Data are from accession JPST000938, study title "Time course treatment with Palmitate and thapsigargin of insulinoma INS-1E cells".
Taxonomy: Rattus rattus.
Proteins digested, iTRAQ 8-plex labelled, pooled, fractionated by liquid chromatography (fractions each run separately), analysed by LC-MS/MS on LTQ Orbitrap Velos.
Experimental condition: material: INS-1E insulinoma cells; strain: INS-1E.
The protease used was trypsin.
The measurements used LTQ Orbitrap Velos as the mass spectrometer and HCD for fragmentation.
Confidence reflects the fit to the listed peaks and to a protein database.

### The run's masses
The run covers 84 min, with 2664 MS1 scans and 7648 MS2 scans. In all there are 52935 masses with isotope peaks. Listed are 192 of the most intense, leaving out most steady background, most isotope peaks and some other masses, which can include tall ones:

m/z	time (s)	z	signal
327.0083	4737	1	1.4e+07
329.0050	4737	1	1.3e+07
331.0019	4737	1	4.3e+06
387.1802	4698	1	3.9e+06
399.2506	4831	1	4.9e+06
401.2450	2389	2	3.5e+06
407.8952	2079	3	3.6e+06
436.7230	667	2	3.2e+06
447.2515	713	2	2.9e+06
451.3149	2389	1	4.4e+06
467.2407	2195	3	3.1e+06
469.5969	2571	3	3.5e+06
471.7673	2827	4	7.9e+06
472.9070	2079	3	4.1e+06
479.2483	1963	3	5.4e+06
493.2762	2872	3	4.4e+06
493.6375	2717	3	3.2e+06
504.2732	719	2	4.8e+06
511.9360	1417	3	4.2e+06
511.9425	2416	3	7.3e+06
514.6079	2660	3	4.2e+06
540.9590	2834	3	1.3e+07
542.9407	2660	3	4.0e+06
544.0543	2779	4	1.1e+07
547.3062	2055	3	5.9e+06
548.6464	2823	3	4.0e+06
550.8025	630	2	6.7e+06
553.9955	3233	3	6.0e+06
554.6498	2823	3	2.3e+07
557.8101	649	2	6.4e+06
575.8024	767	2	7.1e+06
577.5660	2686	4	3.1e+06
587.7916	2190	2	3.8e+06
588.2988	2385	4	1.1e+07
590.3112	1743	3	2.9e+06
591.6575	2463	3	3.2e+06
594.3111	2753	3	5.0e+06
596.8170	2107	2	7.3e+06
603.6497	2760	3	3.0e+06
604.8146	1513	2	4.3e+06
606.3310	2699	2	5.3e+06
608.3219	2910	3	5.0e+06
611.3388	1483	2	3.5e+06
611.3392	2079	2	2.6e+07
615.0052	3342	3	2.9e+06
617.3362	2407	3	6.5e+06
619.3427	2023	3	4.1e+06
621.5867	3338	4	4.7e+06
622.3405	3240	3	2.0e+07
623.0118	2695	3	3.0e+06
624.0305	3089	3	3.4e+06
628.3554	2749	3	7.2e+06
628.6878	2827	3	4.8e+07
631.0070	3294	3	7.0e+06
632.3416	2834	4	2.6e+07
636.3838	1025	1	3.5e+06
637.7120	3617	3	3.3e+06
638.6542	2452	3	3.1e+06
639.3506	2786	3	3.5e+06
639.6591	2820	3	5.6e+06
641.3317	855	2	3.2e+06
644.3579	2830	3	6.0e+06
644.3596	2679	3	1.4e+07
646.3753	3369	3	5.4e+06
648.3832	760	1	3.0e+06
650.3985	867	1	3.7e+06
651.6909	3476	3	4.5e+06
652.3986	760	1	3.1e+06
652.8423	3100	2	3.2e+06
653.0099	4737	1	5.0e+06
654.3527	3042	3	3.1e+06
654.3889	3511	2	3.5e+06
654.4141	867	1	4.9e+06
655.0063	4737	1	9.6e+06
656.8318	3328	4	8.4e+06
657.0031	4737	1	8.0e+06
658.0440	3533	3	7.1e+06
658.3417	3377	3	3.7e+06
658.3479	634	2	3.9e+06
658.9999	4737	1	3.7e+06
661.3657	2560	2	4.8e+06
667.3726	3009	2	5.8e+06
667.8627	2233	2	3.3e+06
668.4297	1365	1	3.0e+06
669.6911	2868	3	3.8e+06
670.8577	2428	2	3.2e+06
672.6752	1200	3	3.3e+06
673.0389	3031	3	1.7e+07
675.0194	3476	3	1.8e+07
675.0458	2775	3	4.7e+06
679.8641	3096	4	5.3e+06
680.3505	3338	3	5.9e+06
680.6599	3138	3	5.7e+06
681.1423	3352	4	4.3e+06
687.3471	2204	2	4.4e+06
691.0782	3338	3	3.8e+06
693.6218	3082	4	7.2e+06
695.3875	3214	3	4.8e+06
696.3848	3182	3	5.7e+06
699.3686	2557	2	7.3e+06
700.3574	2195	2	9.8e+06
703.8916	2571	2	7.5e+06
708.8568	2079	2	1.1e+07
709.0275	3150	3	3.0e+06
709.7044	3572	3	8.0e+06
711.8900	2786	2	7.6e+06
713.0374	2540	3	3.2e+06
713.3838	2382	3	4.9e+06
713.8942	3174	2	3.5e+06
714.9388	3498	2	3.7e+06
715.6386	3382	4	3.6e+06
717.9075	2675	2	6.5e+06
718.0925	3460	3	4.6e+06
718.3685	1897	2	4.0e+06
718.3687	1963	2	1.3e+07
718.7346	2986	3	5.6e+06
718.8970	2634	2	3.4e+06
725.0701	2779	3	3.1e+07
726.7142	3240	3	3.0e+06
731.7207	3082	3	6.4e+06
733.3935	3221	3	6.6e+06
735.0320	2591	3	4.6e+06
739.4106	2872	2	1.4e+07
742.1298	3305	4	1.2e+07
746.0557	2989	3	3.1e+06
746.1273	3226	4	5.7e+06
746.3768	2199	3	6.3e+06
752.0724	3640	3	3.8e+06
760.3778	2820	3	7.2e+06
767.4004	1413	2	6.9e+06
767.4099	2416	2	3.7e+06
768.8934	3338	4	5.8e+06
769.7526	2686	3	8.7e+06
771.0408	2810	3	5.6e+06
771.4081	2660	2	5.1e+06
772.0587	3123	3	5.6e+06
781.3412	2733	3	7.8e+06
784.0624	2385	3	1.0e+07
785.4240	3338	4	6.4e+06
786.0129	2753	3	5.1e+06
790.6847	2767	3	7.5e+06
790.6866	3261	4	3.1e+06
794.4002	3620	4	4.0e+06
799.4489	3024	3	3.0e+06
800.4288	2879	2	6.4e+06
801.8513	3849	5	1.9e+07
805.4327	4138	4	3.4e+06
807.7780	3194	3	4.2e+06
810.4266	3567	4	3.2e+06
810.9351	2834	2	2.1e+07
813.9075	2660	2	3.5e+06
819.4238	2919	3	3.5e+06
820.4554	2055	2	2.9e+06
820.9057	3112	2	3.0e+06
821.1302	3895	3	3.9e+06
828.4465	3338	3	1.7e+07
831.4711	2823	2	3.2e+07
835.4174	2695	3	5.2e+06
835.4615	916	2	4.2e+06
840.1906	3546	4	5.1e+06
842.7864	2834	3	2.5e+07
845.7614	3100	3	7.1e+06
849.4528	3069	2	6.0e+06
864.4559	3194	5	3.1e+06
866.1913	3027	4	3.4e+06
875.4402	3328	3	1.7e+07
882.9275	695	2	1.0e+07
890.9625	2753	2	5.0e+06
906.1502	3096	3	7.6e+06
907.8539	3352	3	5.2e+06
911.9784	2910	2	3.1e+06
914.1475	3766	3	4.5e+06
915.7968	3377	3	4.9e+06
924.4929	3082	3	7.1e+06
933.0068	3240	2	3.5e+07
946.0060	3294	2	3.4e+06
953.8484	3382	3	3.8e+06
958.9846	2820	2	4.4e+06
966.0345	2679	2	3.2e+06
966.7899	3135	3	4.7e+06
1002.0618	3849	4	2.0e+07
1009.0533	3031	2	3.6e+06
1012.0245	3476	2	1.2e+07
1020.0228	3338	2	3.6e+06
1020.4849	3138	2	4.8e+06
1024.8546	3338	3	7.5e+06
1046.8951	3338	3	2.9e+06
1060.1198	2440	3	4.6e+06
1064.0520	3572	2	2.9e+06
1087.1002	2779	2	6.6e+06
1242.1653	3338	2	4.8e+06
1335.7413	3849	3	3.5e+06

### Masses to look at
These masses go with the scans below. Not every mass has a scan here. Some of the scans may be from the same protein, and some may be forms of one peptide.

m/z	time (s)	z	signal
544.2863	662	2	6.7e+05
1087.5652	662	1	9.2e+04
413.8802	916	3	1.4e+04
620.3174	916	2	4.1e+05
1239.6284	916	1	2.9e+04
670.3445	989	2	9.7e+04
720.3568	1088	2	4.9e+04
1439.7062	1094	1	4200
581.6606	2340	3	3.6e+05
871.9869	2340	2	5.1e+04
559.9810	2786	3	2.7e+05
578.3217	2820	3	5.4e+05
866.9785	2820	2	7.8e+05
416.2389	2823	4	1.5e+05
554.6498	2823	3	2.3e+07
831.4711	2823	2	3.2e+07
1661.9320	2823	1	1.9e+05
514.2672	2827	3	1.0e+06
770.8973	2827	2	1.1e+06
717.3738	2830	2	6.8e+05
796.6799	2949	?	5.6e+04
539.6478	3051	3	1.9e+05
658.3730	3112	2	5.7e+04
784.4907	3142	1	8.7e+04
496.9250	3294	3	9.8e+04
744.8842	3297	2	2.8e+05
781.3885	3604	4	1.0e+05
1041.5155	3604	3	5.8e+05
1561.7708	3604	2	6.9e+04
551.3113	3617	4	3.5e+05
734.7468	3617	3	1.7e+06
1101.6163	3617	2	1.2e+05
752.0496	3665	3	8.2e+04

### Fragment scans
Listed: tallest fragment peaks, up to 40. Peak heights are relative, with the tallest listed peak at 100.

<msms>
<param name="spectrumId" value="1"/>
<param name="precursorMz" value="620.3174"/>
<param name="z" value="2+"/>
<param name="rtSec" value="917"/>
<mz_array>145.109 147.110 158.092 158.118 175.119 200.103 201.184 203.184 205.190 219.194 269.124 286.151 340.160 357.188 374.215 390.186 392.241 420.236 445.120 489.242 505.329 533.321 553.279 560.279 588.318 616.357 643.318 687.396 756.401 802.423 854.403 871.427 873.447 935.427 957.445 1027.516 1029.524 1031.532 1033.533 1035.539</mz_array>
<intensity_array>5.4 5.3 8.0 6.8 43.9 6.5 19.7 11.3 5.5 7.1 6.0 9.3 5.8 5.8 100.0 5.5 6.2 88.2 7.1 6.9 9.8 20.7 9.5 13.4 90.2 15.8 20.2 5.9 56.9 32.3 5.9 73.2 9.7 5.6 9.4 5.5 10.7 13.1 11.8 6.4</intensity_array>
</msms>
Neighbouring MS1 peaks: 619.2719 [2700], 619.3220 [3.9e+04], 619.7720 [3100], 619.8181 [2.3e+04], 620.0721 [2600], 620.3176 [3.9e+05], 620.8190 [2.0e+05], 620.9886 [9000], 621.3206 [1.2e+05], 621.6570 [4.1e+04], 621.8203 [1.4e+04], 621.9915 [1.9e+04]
Rank 1: (itraq8)-DLM(ox)ADAQR, probability 0.99
Peak labels: 158.092 y1-NH3 | 175.119 y1 | 286.151 y2-NH3 | 357.188 y3-NH3 | 374.215 y3 | 392.241 a1 | 420.236 b1 | 489.242 y4 | 505.329 a2 | 533.321 b2 | 560.279 y5 | 588.318 p-CH4SO^2 | 616.357 b3-CH4SO | 643.318 y6-CH4SO | 687.396 b4-CH4SO | 756.401 y7-CH4SO | 802.423 b5-CH4SO

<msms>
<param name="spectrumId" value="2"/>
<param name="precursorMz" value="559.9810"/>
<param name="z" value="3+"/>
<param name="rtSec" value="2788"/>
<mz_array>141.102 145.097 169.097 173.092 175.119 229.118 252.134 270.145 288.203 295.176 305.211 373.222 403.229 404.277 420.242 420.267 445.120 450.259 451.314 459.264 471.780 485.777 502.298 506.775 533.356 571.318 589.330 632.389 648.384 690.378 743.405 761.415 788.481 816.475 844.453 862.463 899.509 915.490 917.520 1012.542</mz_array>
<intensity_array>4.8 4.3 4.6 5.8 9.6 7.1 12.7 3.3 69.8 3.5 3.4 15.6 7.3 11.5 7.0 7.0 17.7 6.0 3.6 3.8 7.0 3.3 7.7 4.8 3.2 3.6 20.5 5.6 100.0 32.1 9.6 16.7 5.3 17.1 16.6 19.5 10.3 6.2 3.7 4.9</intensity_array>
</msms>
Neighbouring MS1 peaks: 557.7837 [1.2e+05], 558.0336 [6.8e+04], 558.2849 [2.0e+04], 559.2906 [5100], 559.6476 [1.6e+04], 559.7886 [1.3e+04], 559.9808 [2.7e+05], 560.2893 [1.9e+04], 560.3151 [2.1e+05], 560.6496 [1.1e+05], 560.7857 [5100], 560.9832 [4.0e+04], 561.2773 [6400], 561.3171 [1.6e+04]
Rank 1: unidentified

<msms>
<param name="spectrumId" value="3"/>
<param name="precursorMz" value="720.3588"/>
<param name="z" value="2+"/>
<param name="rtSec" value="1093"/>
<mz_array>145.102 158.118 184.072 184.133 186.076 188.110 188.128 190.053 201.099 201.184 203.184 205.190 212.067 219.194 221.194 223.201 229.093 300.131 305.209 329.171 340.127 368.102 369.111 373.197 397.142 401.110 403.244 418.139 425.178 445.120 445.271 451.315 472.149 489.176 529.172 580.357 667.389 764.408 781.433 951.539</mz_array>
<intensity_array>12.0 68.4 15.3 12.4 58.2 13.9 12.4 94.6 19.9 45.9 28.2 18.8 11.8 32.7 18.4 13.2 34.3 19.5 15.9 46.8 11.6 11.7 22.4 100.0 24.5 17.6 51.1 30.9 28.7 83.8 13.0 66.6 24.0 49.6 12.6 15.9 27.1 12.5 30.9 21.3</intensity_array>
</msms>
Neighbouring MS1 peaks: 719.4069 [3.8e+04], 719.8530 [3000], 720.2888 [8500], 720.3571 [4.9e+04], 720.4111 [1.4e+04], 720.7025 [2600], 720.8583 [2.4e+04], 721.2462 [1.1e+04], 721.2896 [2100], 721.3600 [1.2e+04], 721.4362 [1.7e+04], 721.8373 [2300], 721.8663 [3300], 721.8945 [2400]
Rank 1: (ac)-M(ox)NNAGLNSEK(itraq8), probability 0.99
Peak labels: 190.053 b1 | 300.131 internal-NNA | 305.209 intact tag | 401.110 b3-NH3 | 418.139 b3 | 425.178 b4-CH4SO | 451.315 y1 | 472.149 b4-NH3 | 489.176 b4 | 529.172 b5-NH3 | 580.357 y2 | 667.389 y3 | 764.408 y4-NH3 | 781.433 y4 | 951.539 y6

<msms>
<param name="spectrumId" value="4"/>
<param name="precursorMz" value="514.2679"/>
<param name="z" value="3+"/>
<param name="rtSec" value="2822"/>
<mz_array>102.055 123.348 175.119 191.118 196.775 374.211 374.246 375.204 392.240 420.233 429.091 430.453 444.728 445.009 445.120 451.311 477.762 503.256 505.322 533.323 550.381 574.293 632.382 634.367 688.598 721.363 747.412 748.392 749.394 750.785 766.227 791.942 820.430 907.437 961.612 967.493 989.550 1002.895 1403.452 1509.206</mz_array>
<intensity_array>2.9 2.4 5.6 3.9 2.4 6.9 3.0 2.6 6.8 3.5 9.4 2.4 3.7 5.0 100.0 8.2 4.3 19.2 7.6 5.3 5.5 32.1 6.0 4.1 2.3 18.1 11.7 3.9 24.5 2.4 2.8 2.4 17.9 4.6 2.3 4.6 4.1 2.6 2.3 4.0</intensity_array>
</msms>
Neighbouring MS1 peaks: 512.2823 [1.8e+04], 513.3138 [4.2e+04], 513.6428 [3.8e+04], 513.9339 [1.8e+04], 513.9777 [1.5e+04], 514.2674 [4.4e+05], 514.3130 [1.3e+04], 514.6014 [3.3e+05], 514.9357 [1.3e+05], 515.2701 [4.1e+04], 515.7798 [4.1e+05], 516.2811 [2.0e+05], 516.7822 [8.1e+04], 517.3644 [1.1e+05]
Rank 1: (itraq8)-SLEDAFAEAQR, probability 0.99
Peak labels: 102.055 imm E | 175.119 y1 | 374.211 y3 | 392.240 b1 | 503.256 y4 | 505.322 b2 | 574.293 y5 | 634.367 b3 | 721.363 y6 | 749.394 b4 | 820.430 b5 | 907.437 y8 | 967.493 b6

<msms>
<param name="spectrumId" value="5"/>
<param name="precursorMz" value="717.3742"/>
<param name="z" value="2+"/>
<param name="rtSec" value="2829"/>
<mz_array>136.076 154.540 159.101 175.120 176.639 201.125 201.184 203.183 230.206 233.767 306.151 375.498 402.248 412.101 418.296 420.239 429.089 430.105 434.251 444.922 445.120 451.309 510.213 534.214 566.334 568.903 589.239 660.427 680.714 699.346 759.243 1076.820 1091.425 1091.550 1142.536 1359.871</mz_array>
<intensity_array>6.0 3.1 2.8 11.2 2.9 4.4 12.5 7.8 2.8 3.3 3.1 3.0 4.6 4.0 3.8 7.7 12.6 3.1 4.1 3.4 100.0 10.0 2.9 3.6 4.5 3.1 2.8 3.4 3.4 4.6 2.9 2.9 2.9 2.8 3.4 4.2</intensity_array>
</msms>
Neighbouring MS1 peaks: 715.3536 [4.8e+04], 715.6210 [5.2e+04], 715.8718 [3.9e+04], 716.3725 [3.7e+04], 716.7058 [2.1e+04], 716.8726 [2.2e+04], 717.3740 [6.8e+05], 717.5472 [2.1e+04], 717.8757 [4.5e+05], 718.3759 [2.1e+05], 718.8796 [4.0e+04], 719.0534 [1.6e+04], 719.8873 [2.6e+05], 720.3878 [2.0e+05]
Rank 1: unassigned

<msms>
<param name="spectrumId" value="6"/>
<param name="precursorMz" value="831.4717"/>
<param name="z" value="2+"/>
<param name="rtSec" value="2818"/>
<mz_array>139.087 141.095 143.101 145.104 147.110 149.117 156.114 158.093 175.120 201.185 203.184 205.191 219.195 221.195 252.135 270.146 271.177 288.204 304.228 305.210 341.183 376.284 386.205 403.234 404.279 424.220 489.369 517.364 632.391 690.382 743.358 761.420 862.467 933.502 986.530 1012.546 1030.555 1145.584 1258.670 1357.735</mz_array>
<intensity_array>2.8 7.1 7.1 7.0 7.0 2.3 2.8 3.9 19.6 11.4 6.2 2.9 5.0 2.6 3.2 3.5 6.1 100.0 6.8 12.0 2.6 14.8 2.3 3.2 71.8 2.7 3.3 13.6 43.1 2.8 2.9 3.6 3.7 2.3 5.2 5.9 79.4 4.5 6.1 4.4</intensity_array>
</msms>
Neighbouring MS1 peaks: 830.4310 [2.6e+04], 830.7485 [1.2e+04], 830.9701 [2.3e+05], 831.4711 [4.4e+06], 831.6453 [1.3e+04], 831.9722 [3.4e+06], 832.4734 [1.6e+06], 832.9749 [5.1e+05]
Rank 1: (itraq8)-VIDPATATSVDLR, probability 0.99
Peak labels: 158.093 y1-NH3 | 175.120 y1 | 252.135 internal-PAT-H2O | 270.146 internal-PAT | 271.177 y2-NH3 | 288.204 y2 | 305.210 intact tag | 341.183 internal-PATA | 376.284 a1 | 386.205 y3-NH3 | 403.234 y3 | 404.279 b1 | 489.369 a2 | 517.364 b2 | 632.391 b3 | 690.382 y6 | 761.420 y7 | 862.467 y8 | 933.502 y9 | 1012.546 y10-H2O | 1030.555 y10 | 1145.584 y11 | 1258.670 y12

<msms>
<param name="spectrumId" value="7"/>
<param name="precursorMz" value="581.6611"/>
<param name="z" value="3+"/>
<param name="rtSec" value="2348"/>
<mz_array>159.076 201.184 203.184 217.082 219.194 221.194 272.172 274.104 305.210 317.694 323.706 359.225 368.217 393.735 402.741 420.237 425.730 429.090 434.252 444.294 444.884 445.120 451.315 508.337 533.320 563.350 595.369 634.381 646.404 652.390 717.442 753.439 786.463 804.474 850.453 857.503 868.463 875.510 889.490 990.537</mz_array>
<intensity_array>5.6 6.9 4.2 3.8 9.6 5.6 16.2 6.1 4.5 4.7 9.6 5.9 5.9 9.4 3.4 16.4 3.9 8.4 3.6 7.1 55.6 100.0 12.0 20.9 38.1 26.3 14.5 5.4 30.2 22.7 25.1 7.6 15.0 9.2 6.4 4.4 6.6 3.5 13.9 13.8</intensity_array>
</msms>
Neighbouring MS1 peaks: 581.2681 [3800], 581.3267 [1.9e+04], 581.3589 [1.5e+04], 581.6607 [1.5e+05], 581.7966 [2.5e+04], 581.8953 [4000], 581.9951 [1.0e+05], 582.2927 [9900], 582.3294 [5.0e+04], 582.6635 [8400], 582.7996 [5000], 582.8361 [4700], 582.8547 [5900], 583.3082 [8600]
Rank 1: (itraq8)-DILASADTGSGK(itraq8), probability 0.99
Peak labels: 159.076 internal-AS | 217.082 internal-DT | 274.104 internal-SAD | 305.210 intact tag | 317.694 y4-H2O^2 | 368.217 y5-H2O^2 | 420.237 b1 | 425.730 y6-H2O^2 | 451.315 y1 | 508.337 y2 | 533.320 b2 | 595.369 y3 | 634.381 y4-H2O | 646.404 b3 | 652.390 y4 | 717.442 b4 | 753.439 y5 | 786.463 b5-H2O | 804.474 b5 | 850.453 y6-H2O | 857.503 b6-H2O | 868.463 y6 | 875.510 b6 | 990.537 b7

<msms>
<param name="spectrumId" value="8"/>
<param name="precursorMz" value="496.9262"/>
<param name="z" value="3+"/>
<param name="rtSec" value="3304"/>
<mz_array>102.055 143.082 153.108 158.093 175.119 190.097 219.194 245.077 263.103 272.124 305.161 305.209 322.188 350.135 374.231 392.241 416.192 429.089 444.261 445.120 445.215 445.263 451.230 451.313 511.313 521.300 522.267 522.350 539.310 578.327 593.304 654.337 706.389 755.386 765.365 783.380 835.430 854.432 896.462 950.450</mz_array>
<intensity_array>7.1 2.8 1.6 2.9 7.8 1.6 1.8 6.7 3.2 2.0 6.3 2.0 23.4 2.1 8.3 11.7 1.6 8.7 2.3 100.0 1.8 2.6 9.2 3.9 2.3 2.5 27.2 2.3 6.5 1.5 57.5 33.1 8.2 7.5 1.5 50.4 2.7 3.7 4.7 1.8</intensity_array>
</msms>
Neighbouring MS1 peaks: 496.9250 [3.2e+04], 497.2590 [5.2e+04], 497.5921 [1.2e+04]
Rank 1: (itraq8)-SFDEIAAEFR, probability 0.99
Peak labels: 102.055 imm E | 143.082 internal-AA | 158.093 y1-NH3 | 175.119 y1 | 245.077 internal-DE | 263.103 internal-FD | 272.124 internal-AAE | 305.161 y2-NH3 | 305.209 intact tag | 322.188 y2 | 392.241 b1 | 451.230 y3 | 511.313 a2 | 521.300 b2-H2O | 522.267 y4 | 539.310 b2 | 593.304 y5 | 654.337 b3 | 706.389 y6 | 755.386 a4 | 765.365 b4-H2O | 783.380 b4 | 835.430 y7 | 896.462 b5 | 950.450 y8

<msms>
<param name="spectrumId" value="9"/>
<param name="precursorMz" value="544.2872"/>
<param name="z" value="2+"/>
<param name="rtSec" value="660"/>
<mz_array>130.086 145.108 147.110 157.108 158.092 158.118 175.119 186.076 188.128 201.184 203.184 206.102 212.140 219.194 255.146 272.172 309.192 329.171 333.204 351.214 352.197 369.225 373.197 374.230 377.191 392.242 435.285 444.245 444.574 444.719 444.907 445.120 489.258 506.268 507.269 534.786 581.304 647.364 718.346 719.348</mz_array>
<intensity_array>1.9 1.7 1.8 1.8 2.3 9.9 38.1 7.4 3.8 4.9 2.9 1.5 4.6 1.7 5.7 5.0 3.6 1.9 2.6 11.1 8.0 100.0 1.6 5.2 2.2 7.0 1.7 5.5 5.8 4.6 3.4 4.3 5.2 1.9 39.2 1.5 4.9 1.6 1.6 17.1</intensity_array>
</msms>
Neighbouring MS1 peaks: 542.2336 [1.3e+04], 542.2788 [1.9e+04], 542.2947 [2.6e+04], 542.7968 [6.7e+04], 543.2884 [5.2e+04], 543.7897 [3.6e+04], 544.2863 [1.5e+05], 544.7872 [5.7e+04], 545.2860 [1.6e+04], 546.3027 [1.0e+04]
Rank 1: (itraq8)-SDPDPPR, probability 0.99
Peak labels: 157.108 y1-H2O | 158.092 y1-NH3 | 175.119 y1 | 255.146 y2-NH3 | 272.172 y2 | 351.214 y3-H2O | 352.197 y3-NH3 | 369.225 y3 | 392.242 b1 | 489.258 b2-H2O | 507.269 b2 | 581.304 y5 | 719.348 b4

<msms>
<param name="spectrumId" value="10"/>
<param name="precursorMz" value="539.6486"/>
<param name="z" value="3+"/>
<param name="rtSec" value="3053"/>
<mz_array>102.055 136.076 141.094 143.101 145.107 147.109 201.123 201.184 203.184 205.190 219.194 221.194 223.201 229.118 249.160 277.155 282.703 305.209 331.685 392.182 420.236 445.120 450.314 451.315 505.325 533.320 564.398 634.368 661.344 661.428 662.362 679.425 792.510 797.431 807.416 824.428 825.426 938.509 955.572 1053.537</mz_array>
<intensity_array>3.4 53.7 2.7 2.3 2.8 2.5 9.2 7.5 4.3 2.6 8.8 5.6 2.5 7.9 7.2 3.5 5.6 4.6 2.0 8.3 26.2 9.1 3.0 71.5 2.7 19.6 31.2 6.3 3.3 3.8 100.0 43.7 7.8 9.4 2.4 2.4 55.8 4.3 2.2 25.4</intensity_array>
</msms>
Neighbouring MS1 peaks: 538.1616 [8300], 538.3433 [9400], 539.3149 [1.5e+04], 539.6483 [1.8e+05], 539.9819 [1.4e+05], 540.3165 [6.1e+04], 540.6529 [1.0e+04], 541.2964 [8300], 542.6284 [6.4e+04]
Rank 1: (itraq8)-DLEYLDLK(itraq8), probability 0.99
Peak labels: 102.055 imm E | 136.076 imm Y | 201.123 internal-LD-CO | 229.118 internal-LD | 249.160 internal-YL-CO | 277.155 internal-YL | 282.703 y2^2 | 305.209 intact tag | 392.182 internal-YLD | 420.236 b1 | 451.315 y1 | 505.325 a2 | 533.320 b2 | 564.398 y2 | 634.368 a3 | 662.362 b3 | 679.425 y3 | 792.510 y4 | 797.431 a4 | 807.416 b4-H2O | 825.426 b4 | 938.509 b5 | 955.572 y5 | 1053.537 b6

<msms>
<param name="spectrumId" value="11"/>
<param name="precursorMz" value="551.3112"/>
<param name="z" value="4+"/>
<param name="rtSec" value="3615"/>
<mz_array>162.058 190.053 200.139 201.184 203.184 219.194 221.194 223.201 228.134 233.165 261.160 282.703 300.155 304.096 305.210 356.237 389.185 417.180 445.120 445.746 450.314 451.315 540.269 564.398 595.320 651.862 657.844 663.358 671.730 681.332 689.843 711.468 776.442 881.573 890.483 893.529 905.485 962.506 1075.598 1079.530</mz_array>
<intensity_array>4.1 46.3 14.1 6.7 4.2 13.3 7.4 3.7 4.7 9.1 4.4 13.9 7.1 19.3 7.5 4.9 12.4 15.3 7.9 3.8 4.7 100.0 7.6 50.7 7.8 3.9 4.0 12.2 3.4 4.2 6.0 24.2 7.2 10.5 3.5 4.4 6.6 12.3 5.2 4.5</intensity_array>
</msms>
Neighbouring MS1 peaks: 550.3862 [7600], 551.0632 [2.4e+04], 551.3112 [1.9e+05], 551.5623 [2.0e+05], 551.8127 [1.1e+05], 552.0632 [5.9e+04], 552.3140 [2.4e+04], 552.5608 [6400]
Rank 1: (ac)-M(ox)NIDDK(itraq8)LEGLFLK(itraq8), probability 0.99
Peak labels: 162.058 a1 | 190.053 b1 | 200.139 internal-NI-CO | 228.134 internal-NI | 233.165 internal-LF-CO | 261.160 internal-LF | 282.703 y2^2 | 300.155 internal-LEG | 304.096 b2 | 305.210 intact tag | 356.237 y3^2 | 389.185 a3 | 417.180 b3 | 451.315 y1 | 540.269 b6^2 | 564.398 y2 | 663.358 internal-DDK(itraq8) | 671.730 y12^3 | 681.332 b9-NH3^2 | 689.843 b9^2 | 711.468 y3 | 776.442 internal-IDDK(itraq8) | 881.573 y5 | 893.529 y10^2 | 1079.530 b6

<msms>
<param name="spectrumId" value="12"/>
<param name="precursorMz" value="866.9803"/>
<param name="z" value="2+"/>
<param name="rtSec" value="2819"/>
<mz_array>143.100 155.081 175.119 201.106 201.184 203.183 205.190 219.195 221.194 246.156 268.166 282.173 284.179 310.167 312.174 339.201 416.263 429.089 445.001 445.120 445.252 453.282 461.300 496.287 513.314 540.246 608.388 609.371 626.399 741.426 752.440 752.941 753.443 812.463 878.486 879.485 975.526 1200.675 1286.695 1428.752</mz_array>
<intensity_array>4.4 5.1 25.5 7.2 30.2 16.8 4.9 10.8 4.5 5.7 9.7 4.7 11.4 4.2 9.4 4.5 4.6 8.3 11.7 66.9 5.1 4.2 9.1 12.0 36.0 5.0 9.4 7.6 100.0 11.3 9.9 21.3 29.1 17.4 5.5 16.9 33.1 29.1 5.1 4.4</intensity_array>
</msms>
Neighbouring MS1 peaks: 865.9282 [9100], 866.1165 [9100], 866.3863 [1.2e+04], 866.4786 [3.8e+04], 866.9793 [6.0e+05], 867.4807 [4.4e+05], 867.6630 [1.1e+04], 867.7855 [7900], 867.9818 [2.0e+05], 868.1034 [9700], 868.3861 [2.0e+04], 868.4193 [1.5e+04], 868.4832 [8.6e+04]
Rank 1: (ac)-ADPK(itraq8)YADLPGIAR, probability 0.99
Peak labels: 155.081 internal-PG | 175.119 y1 | 246.156 y2 | 268.166 internal-LPG | 339.201 internal-PGIA | 416.263 y4 | 496.287 y5-NH3 | 513.314 y5 | 609.371 y6-NH3 | 626.399 y6 | 741.426 y7 | 752.941 y11^2 | 753.443 y11^2+i | 812.463 y8 | 879.485 internal-PK(itraq8)YAD | 975.526 y9

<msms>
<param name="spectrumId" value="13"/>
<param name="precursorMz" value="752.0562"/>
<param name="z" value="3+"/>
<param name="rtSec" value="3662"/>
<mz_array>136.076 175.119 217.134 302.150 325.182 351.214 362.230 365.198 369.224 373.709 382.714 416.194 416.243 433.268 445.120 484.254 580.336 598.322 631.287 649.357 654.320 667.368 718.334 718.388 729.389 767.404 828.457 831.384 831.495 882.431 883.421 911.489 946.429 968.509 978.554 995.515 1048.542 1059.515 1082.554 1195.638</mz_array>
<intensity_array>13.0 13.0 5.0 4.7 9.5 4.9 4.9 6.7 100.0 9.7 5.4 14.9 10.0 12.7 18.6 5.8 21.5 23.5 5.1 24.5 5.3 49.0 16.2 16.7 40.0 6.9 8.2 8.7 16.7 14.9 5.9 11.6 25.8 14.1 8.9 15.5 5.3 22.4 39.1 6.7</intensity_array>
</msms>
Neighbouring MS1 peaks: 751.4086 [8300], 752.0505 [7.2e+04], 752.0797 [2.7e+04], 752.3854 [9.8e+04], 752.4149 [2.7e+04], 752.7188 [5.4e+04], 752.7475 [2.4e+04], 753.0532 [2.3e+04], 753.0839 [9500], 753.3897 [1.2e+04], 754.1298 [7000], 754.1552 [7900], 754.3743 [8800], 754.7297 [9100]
Rank 1: (itraq8)-GAFSPFGNIIDLSM(ox)DPPR, probability 0.99
Peak labels: 175.119 y1 | 302.150 internal-PFG | 351.214 y3-H2O | 362.230 b1 | 369.224 y3 | 416.194 internal-PFGN | 433.268 b2 | 484.254 y4 | 580.336 b3 | 631.287 y5 | 649.357 b4-H2O | 654.320 y6-CH4SO | 667.368 b4 | 767.404 y7-CH4SO | 831.384 y7 | 882.431 y8-CH4SO | 883.421 y8-CH4SO+i | 911.489 b6 | 946.429 y8 | 968.509 b7 | 995.515 y9-CH4SO | 1059.515 y9 | 1082.554 b8 | 1195.638 b9
Further peaks fit a co-eluting peptide: (itraq8)-EGINIFLDGYVPTENLR (3+, m/z 752.07): 729.389 y6 | 828.457 y7 | 831.495 b5 | 978.554 b6 | 1048.542 y9

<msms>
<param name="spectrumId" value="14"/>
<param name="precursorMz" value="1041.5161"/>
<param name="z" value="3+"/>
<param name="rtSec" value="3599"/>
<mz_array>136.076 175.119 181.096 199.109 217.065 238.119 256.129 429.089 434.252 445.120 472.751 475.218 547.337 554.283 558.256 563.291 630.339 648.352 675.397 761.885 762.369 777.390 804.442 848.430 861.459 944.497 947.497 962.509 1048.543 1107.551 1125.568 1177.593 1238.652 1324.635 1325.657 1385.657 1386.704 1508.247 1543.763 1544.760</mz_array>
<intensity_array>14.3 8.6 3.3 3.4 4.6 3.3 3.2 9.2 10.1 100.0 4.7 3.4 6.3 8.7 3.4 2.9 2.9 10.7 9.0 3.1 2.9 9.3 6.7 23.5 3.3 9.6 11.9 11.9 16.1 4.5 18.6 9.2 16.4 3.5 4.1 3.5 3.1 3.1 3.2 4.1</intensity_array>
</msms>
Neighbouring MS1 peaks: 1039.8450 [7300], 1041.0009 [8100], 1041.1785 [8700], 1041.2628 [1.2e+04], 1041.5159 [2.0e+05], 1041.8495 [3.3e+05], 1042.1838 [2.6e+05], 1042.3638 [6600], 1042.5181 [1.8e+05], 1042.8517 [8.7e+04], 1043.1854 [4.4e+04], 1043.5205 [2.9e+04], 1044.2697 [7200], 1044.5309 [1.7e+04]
Rank 1: (itraq8)-ELQEGTYIM(ox)SAGPTFETVAESC(cam)LLR, probability 0.99
Peak labels: 136.076 imm Y | 175.119 y1 | 181.096 internal-PT-H2O | 199.109 internal-PT | 238.119 internal-GPT-H2O | 256.129 internal-GPT | 434.252 b1 | 475.218 internal-PTFE | 547.337 b2 | 630.339 y5-H2O | 648.352 y5 | 675.397 b3 | 761.885 y13^2 | 777.390 y6 | 804.442 b4 | 848.430 y7 | 861.459 b5 | 944.497 b6-H2O | 947.497 y8 | 962.509 b6 | 1048.543 y9 | 1107.551 b7-H2O | 1125.568 b7 | 1177.593 y10 | 1238.652 b8 | 1324.635 y11 | 1325.657 y11+i | 1543.763 b11 | 1544.760 b11+i

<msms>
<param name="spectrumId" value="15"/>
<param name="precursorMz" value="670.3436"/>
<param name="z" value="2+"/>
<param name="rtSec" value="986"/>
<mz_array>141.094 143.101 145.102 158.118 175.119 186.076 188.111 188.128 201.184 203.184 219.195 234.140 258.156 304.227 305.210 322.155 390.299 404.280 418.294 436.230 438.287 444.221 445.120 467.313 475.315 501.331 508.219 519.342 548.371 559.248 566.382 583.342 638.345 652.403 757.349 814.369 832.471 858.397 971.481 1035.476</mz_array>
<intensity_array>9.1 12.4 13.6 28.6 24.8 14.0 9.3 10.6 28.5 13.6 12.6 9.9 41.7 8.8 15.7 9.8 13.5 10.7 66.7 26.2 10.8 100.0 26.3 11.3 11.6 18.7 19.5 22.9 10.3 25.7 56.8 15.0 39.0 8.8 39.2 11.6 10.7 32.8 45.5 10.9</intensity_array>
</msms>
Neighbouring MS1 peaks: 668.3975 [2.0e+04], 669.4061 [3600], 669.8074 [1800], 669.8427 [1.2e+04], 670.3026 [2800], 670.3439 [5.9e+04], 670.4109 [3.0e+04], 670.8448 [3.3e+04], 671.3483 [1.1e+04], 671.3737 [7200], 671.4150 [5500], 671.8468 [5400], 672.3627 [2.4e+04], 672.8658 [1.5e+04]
Rank 1: (itraq8)-LTPTN(deam)GEM(ox)R, probability 0.95
Peak labels: 175.119 y1 | 258.156 y2-CH4SO | 305.210 intact tag | 322.155 y2 | 390.299 a1 | 418.294 b1 | 444.221 y4-CH4SO | 501.331 b2-H2O | 508.219 y4 | 519.342 b2 | 559.248 y5-CH4SO | 638.345 p-CH4SO^2 | 757.349 y7-CH4SO | 832.471 b5 | 858.397 y8-CH4SO

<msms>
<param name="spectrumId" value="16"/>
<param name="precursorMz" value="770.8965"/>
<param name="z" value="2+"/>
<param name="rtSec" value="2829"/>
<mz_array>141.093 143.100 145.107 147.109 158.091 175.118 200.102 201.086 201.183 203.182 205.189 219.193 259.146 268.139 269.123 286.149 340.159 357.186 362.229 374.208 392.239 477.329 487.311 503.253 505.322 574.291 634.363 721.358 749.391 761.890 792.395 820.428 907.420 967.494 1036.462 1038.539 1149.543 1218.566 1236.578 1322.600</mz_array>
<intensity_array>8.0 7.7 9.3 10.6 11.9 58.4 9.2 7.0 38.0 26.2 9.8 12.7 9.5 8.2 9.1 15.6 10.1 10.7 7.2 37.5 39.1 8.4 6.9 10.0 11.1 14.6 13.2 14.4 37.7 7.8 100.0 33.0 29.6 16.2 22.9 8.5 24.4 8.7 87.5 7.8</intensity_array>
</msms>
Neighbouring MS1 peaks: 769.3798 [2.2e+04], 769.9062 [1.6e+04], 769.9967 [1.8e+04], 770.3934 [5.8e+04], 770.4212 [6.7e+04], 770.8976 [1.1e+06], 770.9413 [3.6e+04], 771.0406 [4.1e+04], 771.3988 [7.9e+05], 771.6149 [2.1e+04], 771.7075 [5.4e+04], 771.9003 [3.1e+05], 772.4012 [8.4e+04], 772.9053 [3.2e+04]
The same neutral mass as scan 4, at another charge and at about the same time. Recurring here: that scan's b5, b6, y1, y3, y4, y5, y6 and y8.
Rank 1: (itraq8)-SLEDAFAEAQR, probability 0.99
Peak labels: 158.091 y1-NH3 | 175.118 y1 | 200.102 internal-AQ | 201.086 internal-AE | 286.149 y2-NH3 | 357.186 y3-NH3 | 374.208 y3 | 392.239 b1 | 477.329 a2 | 487.311 b2-H2O | 503.253 y4 | 505.322 b2 | 574.291 y5 | 634.363 b3 | 721.358 y6 | 749.391 b4 | 761.890 p-H2O^2 | 792.395 y7 | 820.428 b5 | 907.420 y8 | 967.494 b6 | 1036.462 y9 | 1038.539 b7 | 1149.543 y10

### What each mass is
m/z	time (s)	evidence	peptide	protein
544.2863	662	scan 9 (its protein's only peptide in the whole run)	(itraq8)-SDPDPPR	Hax1 (rests on one peptide)
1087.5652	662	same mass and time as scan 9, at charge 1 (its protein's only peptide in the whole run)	(itraq8)-SDPDPPR	Hax1 (rests on one peptide)
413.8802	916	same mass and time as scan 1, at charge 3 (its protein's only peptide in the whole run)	(itraq8)-DLM(ox)ADAQR	Arsa (rests on one peptide)
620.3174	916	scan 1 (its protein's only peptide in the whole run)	(itraq8)-DLM(ox)ADAQR	Arsa (rests on one peptide)
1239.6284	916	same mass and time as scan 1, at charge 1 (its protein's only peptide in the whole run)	(itraq8)-DLM(ox)ADAQR	Arsa (rests on one peptide)
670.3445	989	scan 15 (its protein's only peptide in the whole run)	(itraq8)-LTPTN(deam)GEM(ox)R	Abcf1 (rests on one peptide)
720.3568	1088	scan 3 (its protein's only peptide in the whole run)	(ac)-M(ox)NNAGLNSEK(itraq8)	Blmh (rests on one peptide)
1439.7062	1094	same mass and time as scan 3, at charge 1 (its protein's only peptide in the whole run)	(ac)-M(ox)NNAGLNSEK(itraq8)	Blmh (rests on one peptide)
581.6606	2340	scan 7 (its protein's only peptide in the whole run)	(itraq8)-DILASADTGSGK(itraq8)	Ddx59 (rests on one peptide)
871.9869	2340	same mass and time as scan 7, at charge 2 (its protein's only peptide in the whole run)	(itraq8)-DILASADTGSGK(itraq8)	Ddx59 (rests on one peptide)
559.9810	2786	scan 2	unknown	-
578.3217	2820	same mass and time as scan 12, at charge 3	(ac)-ADPK(itraq8)YADLPGIAR	Dctn2
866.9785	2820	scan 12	(ac)-ADPK(itraq8)YADLPGIAR	Dctn2
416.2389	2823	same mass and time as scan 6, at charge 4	(itraq8)-VIDPATATSVDLR	Cct4
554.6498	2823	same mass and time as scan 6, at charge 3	(itraq8)-VIDPATATSVDLR	Cct4
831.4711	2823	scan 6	(itraq8)-VIDPATATSVDLR	Cct4
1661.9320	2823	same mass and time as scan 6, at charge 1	(itraq8)-VIDPATATSVDLR	Cct4
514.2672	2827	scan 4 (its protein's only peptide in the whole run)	(itraq8)-SLEDAFAEAQR	Smc2 (rests on one peptide)
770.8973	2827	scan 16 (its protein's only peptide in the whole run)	(itraq8)-SLEDAFAEAQR	Smc2 (rests on one peptide)
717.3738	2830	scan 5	unknown	-
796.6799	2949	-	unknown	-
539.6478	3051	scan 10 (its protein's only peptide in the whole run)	(itraq8)-DLEYLDLK(itraq8)	Plekha7 (rests on one peptide)
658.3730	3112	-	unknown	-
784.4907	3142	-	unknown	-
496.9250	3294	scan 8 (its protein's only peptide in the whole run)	(itraq8)-SFDEIAAEFR	Slc2a2 (rests on one peptide)
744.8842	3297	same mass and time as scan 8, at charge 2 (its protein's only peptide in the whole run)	(itraq8)-SFDEIAAEFR	Slc2a2 (rests on one peptide)
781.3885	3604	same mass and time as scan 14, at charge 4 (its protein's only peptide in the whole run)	(itraq8)-ELQEGTYIM(ox)SAGPTFETVAESC(cam)LLR	Pnp (rests on one peptide)
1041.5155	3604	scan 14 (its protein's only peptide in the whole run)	(itraq8)-ELQEGTYIM(ox)SAGPTFETVAESC(cam)LLR	Pnp (rests on one peptide)
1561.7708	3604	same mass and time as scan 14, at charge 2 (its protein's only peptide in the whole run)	(itraq8)-ELQEGTYIM(ox)SAGPTFETVAESC(cam)LLR	Pnp (rests on one peptide)
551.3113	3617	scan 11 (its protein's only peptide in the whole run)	(ac)-M(ox)NIDDK(itraq8)LEGLFLK(itraq8)	Znf148 (rests on one peptide)
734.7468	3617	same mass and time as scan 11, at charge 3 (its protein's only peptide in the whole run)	(ac)-M(ox)NIDDK(itraq8)LEGLFLK(itraq8)	Znf148 (rests on one peptide)
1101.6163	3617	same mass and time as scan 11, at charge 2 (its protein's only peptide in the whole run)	(ac)-M(ox)NIDDK(itraq8)LEGLFLK(itraq8)	Znf148 (rests on one peptide)
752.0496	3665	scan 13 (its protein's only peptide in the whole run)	(itraq8)-GAFSPFGNIIDLSM(ox)DPPR	Nelfe (rests on one peptide)